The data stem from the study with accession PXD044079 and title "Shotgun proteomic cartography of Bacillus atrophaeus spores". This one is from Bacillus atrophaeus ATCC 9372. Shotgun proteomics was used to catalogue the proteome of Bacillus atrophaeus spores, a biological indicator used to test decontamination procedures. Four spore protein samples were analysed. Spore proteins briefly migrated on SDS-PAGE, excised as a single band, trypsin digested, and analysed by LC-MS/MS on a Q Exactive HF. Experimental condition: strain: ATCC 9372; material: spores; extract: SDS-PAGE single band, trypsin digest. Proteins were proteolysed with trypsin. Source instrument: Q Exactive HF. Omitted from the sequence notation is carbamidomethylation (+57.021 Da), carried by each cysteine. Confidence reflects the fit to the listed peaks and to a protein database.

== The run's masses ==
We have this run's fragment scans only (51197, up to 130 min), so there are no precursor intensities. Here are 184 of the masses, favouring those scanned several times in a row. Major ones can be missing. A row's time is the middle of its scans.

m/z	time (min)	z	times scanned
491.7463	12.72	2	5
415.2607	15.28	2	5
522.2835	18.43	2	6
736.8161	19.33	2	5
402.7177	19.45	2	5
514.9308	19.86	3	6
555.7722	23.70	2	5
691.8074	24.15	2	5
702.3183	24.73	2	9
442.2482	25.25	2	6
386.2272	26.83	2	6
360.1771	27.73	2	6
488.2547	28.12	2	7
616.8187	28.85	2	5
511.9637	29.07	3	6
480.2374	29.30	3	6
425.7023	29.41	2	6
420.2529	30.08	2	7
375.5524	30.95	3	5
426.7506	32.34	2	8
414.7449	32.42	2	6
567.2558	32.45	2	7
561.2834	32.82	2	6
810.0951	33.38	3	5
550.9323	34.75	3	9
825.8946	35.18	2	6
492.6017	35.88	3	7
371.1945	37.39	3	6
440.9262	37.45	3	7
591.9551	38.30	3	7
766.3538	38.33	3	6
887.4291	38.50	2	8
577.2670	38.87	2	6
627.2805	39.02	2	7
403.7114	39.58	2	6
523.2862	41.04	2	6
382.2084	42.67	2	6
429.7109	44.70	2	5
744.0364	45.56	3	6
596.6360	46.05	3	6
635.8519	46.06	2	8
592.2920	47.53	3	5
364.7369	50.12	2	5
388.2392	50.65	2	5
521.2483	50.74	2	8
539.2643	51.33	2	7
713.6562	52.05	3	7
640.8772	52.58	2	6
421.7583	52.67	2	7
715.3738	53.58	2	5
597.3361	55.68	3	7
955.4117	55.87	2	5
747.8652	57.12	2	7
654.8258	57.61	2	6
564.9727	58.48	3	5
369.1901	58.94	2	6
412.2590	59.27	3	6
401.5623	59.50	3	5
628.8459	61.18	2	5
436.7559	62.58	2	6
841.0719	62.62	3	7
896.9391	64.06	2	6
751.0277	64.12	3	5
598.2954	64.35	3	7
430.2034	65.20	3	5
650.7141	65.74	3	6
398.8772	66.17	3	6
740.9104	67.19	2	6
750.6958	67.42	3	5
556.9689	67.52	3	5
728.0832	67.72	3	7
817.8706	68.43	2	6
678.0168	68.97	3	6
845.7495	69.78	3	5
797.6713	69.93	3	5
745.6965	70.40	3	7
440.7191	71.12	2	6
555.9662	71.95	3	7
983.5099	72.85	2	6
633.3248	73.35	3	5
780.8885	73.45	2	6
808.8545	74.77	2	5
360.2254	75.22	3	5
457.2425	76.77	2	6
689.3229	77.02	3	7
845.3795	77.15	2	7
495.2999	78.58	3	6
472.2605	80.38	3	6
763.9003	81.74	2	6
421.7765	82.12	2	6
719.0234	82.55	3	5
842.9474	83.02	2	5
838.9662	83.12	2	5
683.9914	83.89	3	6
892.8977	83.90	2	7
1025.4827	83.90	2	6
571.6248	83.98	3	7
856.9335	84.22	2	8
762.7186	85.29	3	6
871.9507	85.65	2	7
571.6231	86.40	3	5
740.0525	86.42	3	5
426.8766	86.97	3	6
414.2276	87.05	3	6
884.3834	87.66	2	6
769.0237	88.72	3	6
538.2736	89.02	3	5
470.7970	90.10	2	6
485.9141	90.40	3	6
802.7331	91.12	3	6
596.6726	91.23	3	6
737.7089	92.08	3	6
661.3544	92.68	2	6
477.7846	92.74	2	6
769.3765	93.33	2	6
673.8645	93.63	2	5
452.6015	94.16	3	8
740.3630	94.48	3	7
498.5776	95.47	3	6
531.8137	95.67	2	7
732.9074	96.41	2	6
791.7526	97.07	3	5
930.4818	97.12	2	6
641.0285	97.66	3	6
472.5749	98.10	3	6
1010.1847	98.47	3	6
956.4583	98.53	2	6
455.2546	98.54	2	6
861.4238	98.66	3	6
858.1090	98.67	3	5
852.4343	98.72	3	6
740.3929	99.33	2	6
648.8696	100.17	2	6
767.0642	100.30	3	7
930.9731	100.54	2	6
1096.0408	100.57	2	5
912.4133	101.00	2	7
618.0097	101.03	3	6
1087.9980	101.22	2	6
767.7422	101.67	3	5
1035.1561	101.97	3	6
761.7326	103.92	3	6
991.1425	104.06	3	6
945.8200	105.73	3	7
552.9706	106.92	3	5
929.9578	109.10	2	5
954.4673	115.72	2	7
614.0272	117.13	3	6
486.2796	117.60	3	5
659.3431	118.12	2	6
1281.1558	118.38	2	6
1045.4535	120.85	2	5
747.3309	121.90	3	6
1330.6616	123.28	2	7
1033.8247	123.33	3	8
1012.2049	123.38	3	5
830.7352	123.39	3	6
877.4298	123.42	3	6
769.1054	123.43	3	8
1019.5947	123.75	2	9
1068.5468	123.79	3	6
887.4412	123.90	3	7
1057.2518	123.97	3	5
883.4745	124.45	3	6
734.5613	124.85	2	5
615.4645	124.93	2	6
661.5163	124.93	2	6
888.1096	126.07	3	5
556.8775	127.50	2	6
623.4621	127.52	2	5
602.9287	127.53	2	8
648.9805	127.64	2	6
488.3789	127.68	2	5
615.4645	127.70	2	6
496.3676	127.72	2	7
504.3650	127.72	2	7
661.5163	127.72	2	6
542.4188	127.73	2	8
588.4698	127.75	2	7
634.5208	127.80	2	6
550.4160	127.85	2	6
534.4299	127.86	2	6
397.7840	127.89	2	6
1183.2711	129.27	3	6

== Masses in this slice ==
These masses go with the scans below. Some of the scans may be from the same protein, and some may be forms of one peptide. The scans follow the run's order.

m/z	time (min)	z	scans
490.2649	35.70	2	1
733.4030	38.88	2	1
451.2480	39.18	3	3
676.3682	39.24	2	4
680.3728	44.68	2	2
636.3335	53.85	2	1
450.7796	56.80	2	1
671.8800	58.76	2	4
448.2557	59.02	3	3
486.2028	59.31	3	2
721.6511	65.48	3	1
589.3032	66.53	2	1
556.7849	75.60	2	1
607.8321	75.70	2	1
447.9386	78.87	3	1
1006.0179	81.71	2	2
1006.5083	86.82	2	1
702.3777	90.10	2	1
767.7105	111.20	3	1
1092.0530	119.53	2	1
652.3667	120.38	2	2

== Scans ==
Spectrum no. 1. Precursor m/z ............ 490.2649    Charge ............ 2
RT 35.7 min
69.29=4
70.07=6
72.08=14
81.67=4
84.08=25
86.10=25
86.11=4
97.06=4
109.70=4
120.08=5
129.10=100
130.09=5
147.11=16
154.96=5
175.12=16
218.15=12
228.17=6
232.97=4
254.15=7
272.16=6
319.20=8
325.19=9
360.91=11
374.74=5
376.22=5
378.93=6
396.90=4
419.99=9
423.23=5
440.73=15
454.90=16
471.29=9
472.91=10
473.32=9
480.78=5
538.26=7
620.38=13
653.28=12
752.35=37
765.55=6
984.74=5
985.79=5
Rank 1: VKVDDTFR 99%
Source protein: DNA-directed DNA polymerase (BATR1942_18705, A0ABM5M3C9)
Ions assigned:
175.12 → y1
423.23 → y3
538.26 → y4
653.28 → y5
752.35 → y6
440.73 → y7²⁺
228.17 → b2
72.08 → imm. V
84.08 → imm. K-NH3
120.08 → imm. F

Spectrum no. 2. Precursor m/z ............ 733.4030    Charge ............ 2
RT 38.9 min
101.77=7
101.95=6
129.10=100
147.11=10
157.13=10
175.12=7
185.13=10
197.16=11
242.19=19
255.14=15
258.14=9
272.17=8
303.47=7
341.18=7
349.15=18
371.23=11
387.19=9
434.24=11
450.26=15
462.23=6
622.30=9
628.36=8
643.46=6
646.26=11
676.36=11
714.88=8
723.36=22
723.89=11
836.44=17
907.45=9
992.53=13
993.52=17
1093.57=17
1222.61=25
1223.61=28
Rank 1: unknown
Several fragments fit a peptide of similar m/z: LKETGVLTGDTTTK [z=2] - y1 147.11, b2 242.19, b3 371.23, y4 450.26, y6 622.30, b6 628.36, y7 723.36, y8 836.44, y10 992.53, y11 1093.57, y12 1222.61

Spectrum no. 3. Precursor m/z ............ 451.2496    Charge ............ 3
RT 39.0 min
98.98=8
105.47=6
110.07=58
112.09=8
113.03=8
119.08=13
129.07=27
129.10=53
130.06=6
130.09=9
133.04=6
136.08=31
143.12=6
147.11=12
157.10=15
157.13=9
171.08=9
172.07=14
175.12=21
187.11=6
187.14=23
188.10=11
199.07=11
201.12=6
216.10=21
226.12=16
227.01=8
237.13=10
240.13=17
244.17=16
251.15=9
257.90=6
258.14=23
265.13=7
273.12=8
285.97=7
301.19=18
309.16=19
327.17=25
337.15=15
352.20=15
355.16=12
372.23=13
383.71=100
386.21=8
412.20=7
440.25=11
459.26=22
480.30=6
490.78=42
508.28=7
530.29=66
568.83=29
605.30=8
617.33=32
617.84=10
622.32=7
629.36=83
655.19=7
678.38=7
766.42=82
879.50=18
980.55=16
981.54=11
Rank 1: TNGVTLHVASAGPK 99%
Source protein: Hydrolase (BATR1942_01860, A0ABN3Z783)
Ions assigned:
147.11 → y1
244.17 → y2
301.19 → y3
372.23 → y4
459.26 → y5
530.29 → y6
629.36 → y7
766.42 → y8
383.71 → y8²⁺
879.50 → y9
440.25 → y9²⁺
980.55 → y10
490.78 → y10²⁺
568.83 → y12²⁺
216.10 → b2
273.12 → b3
129.10 → y1-H2O
130.09 → y1-NH3
199.07 → b2-NH3
355.16 → b4-NH3
188.10 → a2
129.07 → int. AG
157.10 → int. GV
172.07 → int. NG
201.12 → int. VT
226.12 → int. AGP
237.13 → int. HV
240.13 → int. GVT-H2O
251.15 → int. LH
258.14 → int. GVT
352.20 → int. TLH
110.07 → imm. H

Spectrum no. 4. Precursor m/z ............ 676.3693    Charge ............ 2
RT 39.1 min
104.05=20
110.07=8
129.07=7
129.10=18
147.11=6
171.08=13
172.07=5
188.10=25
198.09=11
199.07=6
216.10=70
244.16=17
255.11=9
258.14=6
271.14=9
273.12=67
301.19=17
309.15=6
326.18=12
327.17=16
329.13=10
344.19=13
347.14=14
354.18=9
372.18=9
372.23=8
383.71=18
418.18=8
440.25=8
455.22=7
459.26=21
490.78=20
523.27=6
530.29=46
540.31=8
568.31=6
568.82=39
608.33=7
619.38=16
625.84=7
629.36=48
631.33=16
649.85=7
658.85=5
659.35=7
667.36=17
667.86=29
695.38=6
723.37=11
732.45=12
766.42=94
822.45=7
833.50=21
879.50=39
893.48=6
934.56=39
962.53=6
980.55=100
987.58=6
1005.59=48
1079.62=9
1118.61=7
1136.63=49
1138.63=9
Same neutral mass as scan 3, at another charge and at about the same time. Recurring here: that scan's y7, y8, y8²⁺, y9, y9²⁺, y10, y10²⁺ and y12²⁺.
Rank 1: TNGVTLHVASAGPK 99%
Source protein: Hydrolase (BATR1942_01860, A0ABN3Z783)
Ions assigned:
147.11 → y1
244.16 → y2
301.19 → y3
372.23 → y4
459.26 → y5
530.29 → y6
629.36 → y7
766.42 → y8
383.71 → y8²⁺
879.50 → y9
440.25 → y9²⁺
980.55 → y10
490.78 → y10²⁺
1079.62 → y11
540.31 → y11²⁺
1136.63 → y12
568.82 → y12²⁺
625.84 → y13²⁺
216.10 → b2
273.12 → b3
372.18 → b4
723.37 → b7
822.45 → b8
893.48 → b9
129.10 → y1-H2O
962.53 → y10-H2O
1118.61 → y12-H2O
198.09 → b2-H2O
199.07 → b2-NH3
255.11 → b3-H2O
354.18 → b4-H2O
455.22 → b5-H2O
568.31 → b6-H2O
188.10 → a2
344.19 → a4
695.38 → a7
667.36 → precursor-H2O²⁺
667.86 → precursor-NH3²⁺
129.07 → int. AG
172.07 → int. NG
258.14 → int. GVT
271.14 → int. NGV
110.07 → imm. H
Likely co-fragmented peptide: NTMATTLSGTVKK [z=2] - b3 347.14, b4 418.18, y6 619.38, y7 732.45, y8 833.50, y9 934.56, y10 1005.59

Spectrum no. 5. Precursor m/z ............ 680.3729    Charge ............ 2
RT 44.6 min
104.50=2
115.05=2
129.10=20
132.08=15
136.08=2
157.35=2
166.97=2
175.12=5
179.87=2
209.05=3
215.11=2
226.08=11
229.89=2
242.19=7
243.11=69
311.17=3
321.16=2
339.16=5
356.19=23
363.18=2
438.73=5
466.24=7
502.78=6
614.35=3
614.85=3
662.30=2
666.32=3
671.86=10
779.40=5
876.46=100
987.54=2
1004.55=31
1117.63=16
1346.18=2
Rank 1: NQIKPLAEAGYR 99%
Source protein: Hydrolase (BATR1942_01860, A0ABN3Z783)
Ions assigned:
175.12 → y1
466.24 → y4
666.32 → y6
779.40 → y7
876.46 → y8
438.73 → y8²⁺
1004.55 → y9
502.78 → y9²⁺
1117.63 → y10
243.11 → b2
356.19 → b3
321.16 → y2-NH3
614.35 → y11-H2O²⁺
226.08 → b2-NH3
339.16 → b3-NH3
215.11 → a2
671.86 → precursor-NH3²⁺
242.19 → int. IK
136.08 → imm. Y
614.85 → y11-H2O²⁺ 13C

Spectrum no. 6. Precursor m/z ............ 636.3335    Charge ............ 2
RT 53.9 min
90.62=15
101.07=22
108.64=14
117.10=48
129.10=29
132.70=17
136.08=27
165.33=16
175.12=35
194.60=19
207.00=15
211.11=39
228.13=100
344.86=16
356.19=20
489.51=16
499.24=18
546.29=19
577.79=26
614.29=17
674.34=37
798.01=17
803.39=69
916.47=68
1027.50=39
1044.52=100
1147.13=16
Rank 1: VQQLEQEIER 99%
Source protein: DNA-directed DNA polymerase (BATR1942_18705, A0ABM5M3C9)
Ions assigned:
175.12 → y1
546.29 → y4
674.34 → y5
803.39 → y6
916.47 → y7
1044.52 → y8
228.13 → b2
356.19 → b3
1027.50 → y8-NH3
577.79 → y9-H2O²⁺
211.11 → b2-NH3
101.07 → imm. Q

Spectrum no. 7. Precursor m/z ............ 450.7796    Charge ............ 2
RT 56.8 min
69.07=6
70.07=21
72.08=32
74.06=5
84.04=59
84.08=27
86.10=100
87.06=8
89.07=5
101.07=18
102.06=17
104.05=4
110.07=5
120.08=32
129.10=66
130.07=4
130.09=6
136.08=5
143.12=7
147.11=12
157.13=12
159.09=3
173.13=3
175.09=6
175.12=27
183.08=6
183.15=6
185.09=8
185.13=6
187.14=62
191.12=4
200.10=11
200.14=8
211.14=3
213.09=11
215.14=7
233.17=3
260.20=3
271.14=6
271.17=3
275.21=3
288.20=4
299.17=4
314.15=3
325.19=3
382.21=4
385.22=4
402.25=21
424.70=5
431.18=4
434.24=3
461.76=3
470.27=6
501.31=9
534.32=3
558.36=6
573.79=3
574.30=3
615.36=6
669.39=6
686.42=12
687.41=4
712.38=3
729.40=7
Rank 1: TLQNALLK 95%
Source protein: DNA-directed DNA polymerase (BATR1942_18705, A0ABM5M3C9)
Ions assigned:
147.11 → y1
260.20 → y2
558.36 → y5
686.42 → y6
215.14 → b2
129.10 → y1-H2O
130.09 → y1-NH3
271.17 → y5-NH3²⁺
669.39 → y6-NH3
325.19 → b3-H2O
74.06 → a1
187.14 → a2
299.17 → int. NAL
314.15 → int. QNA
84.04 → imm. Q-NH3
84.08 → imm. K-NH3
86.10 → imm. L/I
87.06 → imm. N
101.07 → imm. Q

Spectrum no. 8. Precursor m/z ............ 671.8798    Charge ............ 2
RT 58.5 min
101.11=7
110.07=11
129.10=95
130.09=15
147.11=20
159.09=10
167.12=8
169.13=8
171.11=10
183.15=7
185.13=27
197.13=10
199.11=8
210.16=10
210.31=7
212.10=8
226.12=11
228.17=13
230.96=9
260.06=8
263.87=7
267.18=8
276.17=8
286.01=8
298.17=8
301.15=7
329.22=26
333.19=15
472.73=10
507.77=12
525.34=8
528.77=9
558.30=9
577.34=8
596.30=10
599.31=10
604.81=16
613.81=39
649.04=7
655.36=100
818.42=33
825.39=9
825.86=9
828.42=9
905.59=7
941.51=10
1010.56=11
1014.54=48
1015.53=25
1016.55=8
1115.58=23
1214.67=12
Rank 1: KVTPVYPPQWK 99%
Source protein: Hydrolase (BATR1942_01860, A0ABN3Z783)
Ions assigned:
147.11 → y1
333.19 → y2
558.30 → y4
655.36 → y5
818.42 → y6
1014.54 → y8
507.77 → y8²⁺
1115.58 → y9
1214.67 → y10
228.17 → b2
329.22 → b3
525.34 → b5
1010.56 → b9
129.10 → y1-H2O
130.09 → y1-NH3
599.31 → y10-NH3²⁺
210.16 → b2-H2O
101.11 → a1
169.13 → int. PV-CO
171.11 → int. TP-CO
197.13 → int. PV
199.11 → int. TP
226.12 → int. PQ
298.17 → int. VTP
159.09 → imm. W

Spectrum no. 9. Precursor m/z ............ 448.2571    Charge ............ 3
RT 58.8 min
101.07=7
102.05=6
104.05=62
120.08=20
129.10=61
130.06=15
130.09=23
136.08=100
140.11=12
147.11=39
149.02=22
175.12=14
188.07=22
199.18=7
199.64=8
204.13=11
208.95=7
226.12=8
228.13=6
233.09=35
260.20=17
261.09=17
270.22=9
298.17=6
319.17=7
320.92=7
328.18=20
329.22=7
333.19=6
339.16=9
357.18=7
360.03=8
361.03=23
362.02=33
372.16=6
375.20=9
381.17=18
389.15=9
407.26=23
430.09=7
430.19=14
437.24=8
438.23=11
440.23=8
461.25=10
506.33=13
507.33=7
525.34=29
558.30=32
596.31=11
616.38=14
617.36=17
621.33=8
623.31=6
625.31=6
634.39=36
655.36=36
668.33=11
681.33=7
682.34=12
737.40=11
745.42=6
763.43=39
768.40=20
The same neutral mass as scan 8, in a different charge state and at about the same time. The peaks in common include scan 8's b3, b5, y1, y2, y4 and y5.
Rank 1: KVTPVYPPQWK 99%
Source protein: Hydrolase (BATR1942_01860, A0ABN3Z783)
Ions assigned:
147.11 → y1
333.19 → y2
461.25 → y3
558.30 → y4
655.36 → y5
328.18 → y5²⁺
329.22 → b3
525.34 → b5
129.10 → y1-H2O
130.09 → y1-NH3
507.33 → b5-H2O
298.17 → int. VTP
101.07 → imm. Q
136.08 → imm. Y

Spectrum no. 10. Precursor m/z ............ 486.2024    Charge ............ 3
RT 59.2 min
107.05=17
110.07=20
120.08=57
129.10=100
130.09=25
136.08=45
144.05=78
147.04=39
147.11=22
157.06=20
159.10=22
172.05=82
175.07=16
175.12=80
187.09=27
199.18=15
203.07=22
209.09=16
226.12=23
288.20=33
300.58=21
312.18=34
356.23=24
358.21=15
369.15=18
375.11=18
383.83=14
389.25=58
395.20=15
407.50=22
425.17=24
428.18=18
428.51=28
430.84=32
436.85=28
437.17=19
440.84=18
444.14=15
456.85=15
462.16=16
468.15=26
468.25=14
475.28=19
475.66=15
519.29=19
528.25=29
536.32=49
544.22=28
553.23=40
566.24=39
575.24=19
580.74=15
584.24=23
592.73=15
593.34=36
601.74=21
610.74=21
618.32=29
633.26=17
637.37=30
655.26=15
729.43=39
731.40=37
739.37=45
Rank 1: unknown

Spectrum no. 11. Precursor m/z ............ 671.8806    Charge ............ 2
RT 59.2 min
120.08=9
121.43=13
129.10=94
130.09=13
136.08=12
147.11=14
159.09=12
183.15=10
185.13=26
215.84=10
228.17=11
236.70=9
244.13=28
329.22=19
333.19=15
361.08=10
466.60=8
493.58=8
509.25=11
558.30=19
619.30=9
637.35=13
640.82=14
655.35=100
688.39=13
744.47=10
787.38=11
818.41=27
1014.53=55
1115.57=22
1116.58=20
Same precursor as scan 8. The peaks in common include that scan's b3, y1, y2, y4, y5, y6, y8 and y9.
Rank 1: KVTPVYPPQWK 99%
Source protein: Hydrolase (BATR1942_01860, A0ABN3Z783)
Ions assigned:
147.11 → y1
333.19 → y2
558.30 → y4
655.35 → y5
818.41 → y6
1014.53 → y8
1115.57 → y9
228.17 → b2
329.22 → b3
688.39 → b6
129.10 → y1-H2O
130.09 → y1-NH3
509.25 → int. PPQW
136.08 → imm. Y
159.09 → imm. W

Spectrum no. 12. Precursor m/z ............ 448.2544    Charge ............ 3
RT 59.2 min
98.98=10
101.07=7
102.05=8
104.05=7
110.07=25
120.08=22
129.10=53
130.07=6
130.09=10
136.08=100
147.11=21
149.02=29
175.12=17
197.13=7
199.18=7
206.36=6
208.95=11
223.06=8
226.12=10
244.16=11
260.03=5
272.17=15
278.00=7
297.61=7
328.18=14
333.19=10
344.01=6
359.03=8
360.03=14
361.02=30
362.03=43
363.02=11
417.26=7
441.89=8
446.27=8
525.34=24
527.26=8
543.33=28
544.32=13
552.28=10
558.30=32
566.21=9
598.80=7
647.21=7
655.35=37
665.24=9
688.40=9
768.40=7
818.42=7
Same neutral mass as scan 8, in a different charge state. Recurring here: scan 8's b5, y1, y2, y4, y5 and y6.
Rank 1: KVTPVYPPQWK 99%
Source protein: Hydrolase (BATR1942_01860, A0ABN3Z783)
Ions assigned:
147.11 → y1
333.19 → y2
558.30 → y4
655.35 → y5
328.18 → y5²⁺
818.42 → y6
525.34 → b5
688.40 → b6
129.10 → y1-H2O
130.09 → y1-NH3
101.07 → imm. Q
136.08 → imm. Y

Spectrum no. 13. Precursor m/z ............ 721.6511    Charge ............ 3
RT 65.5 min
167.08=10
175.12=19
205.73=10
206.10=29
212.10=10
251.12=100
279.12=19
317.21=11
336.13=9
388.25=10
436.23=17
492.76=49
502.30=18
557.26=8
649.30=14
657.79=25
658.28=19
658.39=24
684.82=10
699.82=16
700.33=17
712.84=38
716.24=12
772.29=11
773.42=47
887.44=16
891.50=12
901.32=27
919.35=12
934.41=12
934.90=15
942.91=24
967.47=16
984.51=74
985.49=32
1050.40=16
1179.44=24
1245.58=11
Rank 1: unidentified

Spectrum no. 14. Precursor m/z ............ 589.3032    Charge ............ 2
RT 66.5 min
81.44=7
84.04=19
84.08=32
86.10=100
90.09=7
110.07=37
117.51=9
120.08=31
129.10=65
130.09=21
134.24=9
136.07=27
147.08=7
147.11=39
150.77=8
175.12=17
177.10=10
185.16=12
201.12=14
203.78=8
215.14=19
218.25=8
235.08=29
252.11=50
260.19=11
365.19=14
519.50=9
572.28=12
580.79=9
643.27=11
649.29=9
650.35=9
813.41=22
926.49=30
Rank 1: NHLYDFQLK 95%
Source protein: Hydrolase (BATR1942_12780, A0ABM5M017)
Ions assigned:
147.11 → y1
260.19 → y2
650.35 → y5
813.41 → y6
926.49 → y7
252.11 → b2
365.19 → b3
129.10 → y1-H2O
130.09 → y1-NH3
235.08 → b2-NH3
580.79 → precursor-NH3²⁺
84.04 → imm. Q-NH3
84.08 → imm. K-NH3
86.10 → imm. L/I
110.07 → imm. H
120.08 → imm. F
136.07 → imm. Y

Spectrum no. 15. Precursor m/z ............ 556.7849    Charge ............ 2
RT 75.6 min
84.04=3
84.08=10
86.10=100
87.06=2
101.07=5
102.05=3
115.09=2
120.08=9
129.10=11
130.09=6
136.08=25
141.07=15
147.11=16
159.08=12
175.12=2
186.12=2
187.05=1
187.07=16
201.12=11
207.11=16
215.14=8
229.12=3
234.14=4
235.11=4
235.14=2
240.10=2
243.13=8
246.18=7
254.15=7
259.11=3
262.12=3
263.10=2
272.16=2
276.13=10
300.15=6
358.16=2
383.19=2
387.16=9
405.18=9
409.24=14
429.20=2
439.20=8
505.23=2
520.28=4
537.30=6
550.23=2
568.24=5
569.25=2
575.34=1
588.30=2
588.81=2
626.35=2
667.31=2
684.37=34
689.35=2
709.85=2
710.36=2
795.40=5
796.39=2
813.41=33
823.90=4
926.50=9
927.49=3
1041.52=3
Rank 1: ADIEFQYVK 99%
Source protein: Hydrolase (BATR1942_01860, A0ABN3Z783)
Ions assigned:
147.11 → y1
246.18 → y2
409.24 → y3
537.30 → y4
684.37 → y5
813.41 → y6
926.50 → y7
1041.52 → y8
187.07 → b2
300.15 → b3
429.20 → b4
129.10 → y1-H2O
130.09 → y1-NH3
520.28 → y4-NH3
795.40 → y6-H2O
796.39 → y6-NH3
159.08 → a2
272.16 → a3
201.12 → int. DI-CO
215.14 → int. IE-CO
229.12 → int. DI
243.13 → int. IE
276.13 → int. FQ
358.16 → int. DIE
387.16 → int. EFQ-H2O
405.18 → int. EFQ
439.20 → int. FQY
505.23 → int. DIEF
568.24 → int. EFQY
84.04 → imm. E-H2O
84.08 → imm. K-NH3
86.10 → imm. L/I
101.07 → imm. Q
102.05 → imm. E
120.08 → imm. F
136.08 → imm. Y

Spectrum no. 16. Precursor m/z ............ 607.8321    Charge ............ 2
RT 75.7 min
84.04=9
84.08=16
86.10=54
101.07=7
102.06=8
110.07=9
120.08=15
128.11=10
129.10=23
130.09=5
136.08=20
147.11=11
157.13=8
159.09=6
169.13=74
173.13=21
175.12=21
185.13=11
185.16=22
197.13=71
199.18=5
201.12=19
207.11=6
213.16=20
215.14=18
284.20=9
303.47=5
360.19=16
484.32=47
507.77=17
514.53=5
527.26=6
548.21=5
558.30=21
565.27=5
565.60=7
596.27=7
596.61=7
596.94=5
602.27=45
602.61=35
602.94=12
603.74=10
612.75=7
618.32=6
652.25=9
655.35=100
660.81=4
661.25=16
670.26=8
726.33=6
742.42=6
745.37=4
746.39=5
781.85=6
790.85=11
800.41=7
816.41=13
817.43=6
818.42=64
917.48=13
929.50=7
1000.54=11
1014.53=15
Against scan 12, this peptide measures about 128.09 Da lighter. The peaks in common include scan 12's y1, y4, y5 and y6.
Rank 1: VTPVYPPQWK 99%
Source protein: Hydrolase (BATR1942_01860, A0ABN3Z783)
Ions assigned:
147.11 → y1
558.30 → y4
655.35 → y5
818.42 → y6
917.48 → y7
1014.53 → y8
507.77 → y8²⁺
201.12 → b2
129.10 → y1-H2O
130.09 → y1-NH3
173.13 → a2
360.19 → int. PVY
84.04 → imm. Q-NH3
84.08 → imm. K-NH3
101.07 → imm. Q
136.08 → imm. Y
159.09 → imm. W

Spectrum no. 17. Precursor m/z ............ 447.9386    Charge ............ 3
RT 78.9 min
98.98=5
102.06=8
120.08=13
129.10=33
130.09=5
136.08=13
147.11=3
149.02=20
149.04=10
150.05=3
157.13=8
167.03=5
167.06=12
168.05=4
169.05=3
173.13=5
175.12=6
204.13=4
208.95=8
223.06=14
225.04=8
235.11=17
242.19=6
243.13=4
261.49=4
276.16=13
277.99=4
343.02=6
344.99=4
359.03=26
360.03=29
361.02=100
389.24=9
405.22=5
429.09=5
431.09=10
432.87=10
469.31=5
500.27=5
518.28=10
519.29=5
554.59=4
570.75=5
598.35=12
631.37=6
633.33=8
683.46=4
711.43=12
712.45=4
Rank 1: KLVGAELIEIKE 99%
Source protein: DNA-directed DNA polymerase (BATR1942_18705, A0ABM5M3C9)
Ions assigned:
276.16 → y2
389.24 → y3
518.28 → y4
631.37 → y5
242.19 → b2
469.31 → b5
598.35 → b6
711.43 → b7
500.27 → y4-H2O
102.06 → imm. E

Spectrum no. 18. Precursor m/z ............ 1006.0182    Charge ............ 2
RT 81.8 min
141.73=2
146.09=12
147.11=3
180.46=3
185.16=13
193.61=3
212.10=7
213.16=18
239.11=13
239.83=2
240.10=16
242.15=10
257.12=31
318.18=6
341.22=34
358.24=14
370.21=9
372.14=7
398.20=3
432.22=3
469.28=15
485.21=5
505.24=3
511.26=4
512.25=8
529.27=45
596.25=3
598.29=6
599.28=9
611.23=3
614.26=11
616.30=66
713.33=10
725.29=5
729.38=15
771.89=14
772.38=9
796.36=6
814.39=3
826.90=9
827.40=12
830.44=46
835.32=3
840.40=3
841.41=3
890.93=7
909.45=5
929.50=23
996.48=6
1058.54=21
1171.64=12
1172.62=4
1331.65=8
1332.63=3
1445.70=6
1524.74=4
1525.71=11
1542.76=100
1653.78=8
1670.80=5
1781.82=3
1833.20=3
Rank 1: VLQQPNCLEVTISPNGNK 99%
Source protein: Spore coat protein E (BATR1942_06320, A0ABM5LWF3)
Ions assigned:
147.11 → y1
318.18 → y3
432.22 → y4
529.27 → y5
616.30 → y6
729.38 → y7
830.44 → y8
929.50 → y9
1058.54 → y10
1171.64 → y11
1331.65 → y12
1445.70 → y13
1542.76 → y14
771.89 → y14²⁺
1670.80 → y15
213.16 → b2
341.22 → b3
469.28 → b4
840.40 → b7
512.25 → y5-NH3
598.29 → y6-H2O
599.28 → y6-NH3
1524.74 → y14-H2O
1525.71 → y14-NH3
1653.78 → y15-NH3
826.90 → y15-H2O²⁺
827.40 → y15-NH3²⁺
890.93 → y16-H2O²⁺
185.16 → a2
212.10 → int. PN
242.15 → int. LQ
257.12 → int. QQ
370.21 → int. LQQ
372.14 → int. PNC
485.21 → int. PNCL
614.26 → int. PNCLE
713.33 → int. PNCLEV

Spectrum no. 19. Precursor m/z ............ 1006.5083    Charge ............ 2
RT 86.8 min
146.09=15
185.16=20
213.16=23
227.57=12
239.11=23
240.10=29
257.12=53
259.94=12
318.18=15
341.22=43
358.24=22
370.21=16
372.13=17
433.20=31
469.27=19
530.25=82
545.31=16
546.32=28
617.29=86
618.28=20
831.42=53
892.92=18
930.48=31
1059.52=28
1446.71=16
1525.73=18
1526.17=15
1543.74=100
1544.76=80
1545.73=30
Relative to scan 18, this peptide measures about 0.98 Da heavier. The peaks in common include scan 18's b2, b3, b4 and y3. Moved by the same mass: scan 18's y4 to 433.20, y5 to 530.25, y6 to 617.29, y8 to 831.42, y9 to 930.48.
Rank 1: VLQQPNCLEVTISPN(deam)GNK 95%
Source protein: Spore coat protein E (BATR1942_06320, A0ABM5LWF3)
Ions assigned:
318.18 → y3
433.20 → y4
530.25 → y5
617.29 → y6
831.42 → y8
930.48 → y9
1059.52 → y10
1446.71 → y13
1543.74 → y14
213.16 → b2
341.22 → b3
469.27 → b4
1525.73 → y14-H2O
185.16 → a2
257.12 → int. QQ
370.21 → int. LQQ
372.13 → int. PNC

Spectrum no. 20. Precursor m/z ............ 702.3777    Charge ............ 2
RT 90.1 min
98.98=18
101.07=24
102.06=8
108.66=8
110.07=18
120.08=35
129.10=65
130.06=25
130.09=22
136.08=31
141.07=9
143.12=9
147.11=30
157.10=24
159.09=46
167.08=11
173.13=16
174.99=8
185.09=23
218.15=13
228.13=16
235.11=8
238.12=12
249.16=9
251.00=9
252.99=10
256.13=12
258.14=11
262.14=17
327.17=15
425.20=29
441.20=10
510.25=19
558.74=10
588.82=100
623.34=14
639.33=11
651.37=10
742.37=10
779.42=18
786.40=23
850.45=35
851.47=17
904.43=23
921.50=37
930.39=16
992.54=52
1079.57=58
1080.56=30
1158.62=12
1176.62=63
Rank 1: AGVPSAAAQLLYDK 99%
Source protein: UvrABC system protein C (uvrC, A0ABM5LZI5)
Ions assigned:
147.11 → y1
262.14 → y2
425.20 → y3
651.37 → y5
779.42 → y6
850.45 → y7
921.50 → y8
992.54 → y9
1079.57 → y10
1176.62 → y11
588.82 → y11²⁺
228.13 → b3
129.10 → y1-H2O
130.09 → y1-NH3
1158.62 → y11-H2O
101.07 → a2
157.10 → int. GV
167.08 → int. PS-H2O
185.09 → int. PS
238.12 → int. PSA-H2O
256.13 → int. PSA
327.17 → int. PSAA
136.08 → imm. Y
Likely co-fragmented peptide: KFDHEDSAWSIYLYEAK [z=3] - y2 218.15, y4 510.25, y5 623.34, y6 786.40, b8 930.39

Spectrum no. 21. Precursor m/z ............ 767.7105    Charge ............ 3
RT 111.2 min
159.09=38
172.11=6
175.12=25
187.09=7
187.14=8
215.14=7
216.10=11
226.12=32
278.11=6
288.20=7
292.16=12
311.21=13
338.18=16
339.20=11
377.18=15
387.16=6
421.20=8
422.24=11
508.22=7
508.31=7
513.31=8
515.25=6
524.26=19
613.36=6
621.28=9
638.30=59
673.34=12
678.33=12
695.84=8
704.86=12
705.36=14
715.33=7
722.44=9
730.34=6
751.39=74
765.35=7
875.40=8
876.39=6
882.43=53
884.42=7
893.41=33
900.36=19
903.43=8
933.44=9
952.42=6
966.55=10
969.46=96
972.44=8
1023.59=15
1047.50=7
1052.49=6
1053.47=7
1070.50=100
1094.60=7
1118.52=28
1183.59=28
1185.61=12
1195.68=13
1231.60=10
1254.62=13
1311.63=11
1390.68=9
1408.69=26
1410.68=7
Rank 1: YKEAWSQPGALTSMLNWYR 99%
Source protein: Hydrolase (BATR1942_01860, A0ABN3Z783)
Ions assigned:
175.12 → y1
338.18 → y2
524.26 → y3
638.30 → y4
751.39 → y5
882.43 → y6
969.46 → y7
1070.50 → y8
1183.59 → y9
1254.62 → y10
1408.69 → y12
704.86 → y12²⁺
292.16 → b2
421.20 → b3
678.33 → b5
765.35 → b6
893.41 → b7
1047.50 → b9
1118.52 → b10
1231.60 → b11
621.28 → y4-NH3
1052.49 → y8-H2O
1053.47 → y8-NH3
1390.68 → y12-H2O
695.84 → y12-H2O²⁺
875.40 → b7-H2O
876.39 → b7-NH3
187.14 → int. LT-CO
215.14 → int. LT
216.10 → int. SQ
226.12 → int. QP
339.20 → int. PGAL
387.16 → int. EAW
159.09 → imm. W
705.36 → y12²⁺ 13C

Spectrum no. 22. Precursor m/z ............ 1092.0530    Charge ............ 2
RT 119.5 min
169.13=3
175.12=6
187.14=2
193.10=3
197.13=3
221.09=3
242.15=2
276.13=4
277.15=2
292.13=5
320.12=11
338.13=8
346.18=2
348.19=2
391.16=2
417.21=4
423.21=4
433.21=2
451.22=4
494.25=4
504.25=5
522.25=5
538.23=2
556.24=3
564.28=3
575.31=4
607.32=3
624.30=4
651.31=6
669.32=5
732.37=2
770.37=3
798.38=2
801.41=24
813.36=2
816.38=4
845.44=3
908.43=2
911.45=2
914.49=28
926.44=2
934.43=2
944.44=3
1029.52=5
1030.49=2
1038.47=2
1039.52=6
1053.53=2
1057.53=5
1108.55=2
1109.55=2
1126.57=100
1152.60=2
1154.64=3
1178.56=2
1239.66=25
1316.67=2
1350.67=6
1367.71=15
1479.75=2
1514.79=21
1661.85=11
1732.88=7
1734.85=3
Rank 1: SSYIAFFQLPDIPEASLER 99%
Source protein: Hydrolase (BATR1942_01860, A0ABN3Z783)
Ions assigned:
175.12 → y1
575.31 → y5
801.41 → y7
914.49 → y8
1029.52 → y9
1126.57 → y10
1239.66 → y11
1367.71 → y12
1514.79 → y13
1661.85 → y14
1732.88 → y15
338.13 → b3
451.22 → b4
522.25 → b5
669.32 → b6
1057.53 → b9
1479.75 → b13
1109.55 → y10-NH3
320.12 → b3-H2O
433.21 → b4-H2O
504.25 → b5-H2O
651.31 → b6-H2O
798.38 → b7-H2O
926.44 → b8-H2O
1039.52 → b9-H2O
242.15 → int. QL
276.13 → int. FQ
277.15 → int. YI

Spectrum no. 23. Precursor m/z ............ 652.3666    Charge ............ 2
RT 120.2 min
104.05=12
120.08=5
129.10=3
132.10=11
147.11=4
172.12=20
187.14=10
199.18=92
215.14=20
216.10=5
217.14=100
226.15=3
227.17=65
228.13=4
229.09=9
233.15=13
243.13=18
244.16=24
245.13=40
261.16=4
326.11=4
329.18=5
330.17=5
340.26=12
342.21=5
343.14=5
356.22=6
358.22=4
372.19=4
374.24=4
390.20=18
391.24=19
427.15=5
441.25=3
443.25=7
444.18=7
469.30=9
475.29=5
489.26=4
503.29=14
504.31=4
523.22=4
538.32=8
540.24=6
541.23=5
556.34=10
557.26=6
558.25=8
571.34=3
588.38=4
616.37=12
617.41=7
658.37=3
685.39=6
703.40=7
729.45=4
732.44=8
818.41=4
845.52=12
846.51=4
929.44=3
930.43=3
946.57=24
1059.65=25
Rank 1: LILEFINNNTL 99%
Source protein: Hydrolase (BATR1942_01860, A0ABN3Z783)
Ions assigned:
132.10 → y1
233.15 → y2
227.17 → b2
340.26 → b3
469.30 → b4
616.37 → b5
729.45 → b6
215.14 → y2-H2O
329.18 → y3-H2O
557.26 → y5-H2O
558.25 → y5-NH3
818.41 → y7-NH3
199.18 → a2
588.38 → a5
343.14 → int. NNN
356.22 → int. ILE
372.19 → int. LEF-H2O
390.20 → int. LEF
503.29 → int. ILEF
120.08 → imm. F

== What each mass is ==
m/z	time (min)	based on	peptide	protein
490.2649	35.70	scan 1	VKVDDTFR	DNA-directed DNA polymerase (A0ABM5M3C9)
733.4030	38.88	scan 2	unassigned	-
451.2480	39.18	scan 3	TNGVTLHVASAGPK	Hydrolase (A0ABN3Z783)
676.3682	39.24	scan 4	TNGVTLHVASAGPK	Hydrolase (A0ABN3Z783)
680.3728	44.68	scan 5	NQIKPLAEAGYR	Hydrolase (A0ABN3Z783)
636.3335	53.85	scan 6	VQQLEQEIER	DNA-directed DNA polymerase (A0ABM5M3C9)
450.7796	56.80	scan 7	TLQNALLK	DNA-directed DNA polymerase (A0ABM5M3C9)
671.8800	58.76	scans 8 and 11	KVTPVYPPQWK	Hydrolase (A0ABN3Z783)
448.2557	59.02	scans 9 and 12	KVTPVYPPQWK	Hydrolase (A0ABN3Z783)
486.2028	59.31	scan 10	unassigned	-
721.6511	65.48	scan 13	unassigned	-
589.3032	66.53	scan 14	NHLYDFQLK	Hydrolase (A0ABM5M017)
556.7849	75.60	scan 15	ADIEFQYVK	Hydrolase (A0ABN3Z783)
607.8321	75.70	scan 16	VTPVYPPQWK	Hydrolase (A0ABN3Z783)
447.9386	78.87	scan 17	KLVGAELIEIKE	DNA-directed DNA polymerase (A0ABM5M3C9)
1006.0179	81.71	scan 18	VLQQPNCLEVTISPNGNK	Spore coat protein E (A0ABM5LWF3)
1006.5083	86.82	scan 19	VLQQPNCLEVTISPN(deam)GNK	Spore coat protein E (A0ABM5LWF3)
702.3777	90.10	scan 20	AGVPSAAAQLLYDK	uvrC
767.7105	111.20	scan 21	YKEAWSQPGALTSMLNWYR	Hydrolase (A0ABN3Z783)
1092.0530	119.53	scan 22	SSYIAFFQLPDIPEASLER	Hydrolase (A0ABN3Z783)
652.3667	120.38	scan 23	LILEFINNNTL	Hydrolase (A0ABN3Z783)

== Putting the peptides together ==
- Scans 1, 6, 7 and 17: 4 peptides of DNA-directed DNA polymerase (BATR1942_18705, A0ABM5M3C9). These scans cover residues 27-34, 308-315, 378-387 and 553-564 of its 564 residues.
- Scans 3, 4, 5, 8, 9, 11, 12, 15, 16, 21, 22 and 23: 8 peptides of Hydrolase (BATR1942_01860, A0ABN3Z783). These scans cover residues 2-24, 44-55, 136-146, 148-166, 193-211 and 278-288 of its 288 residues.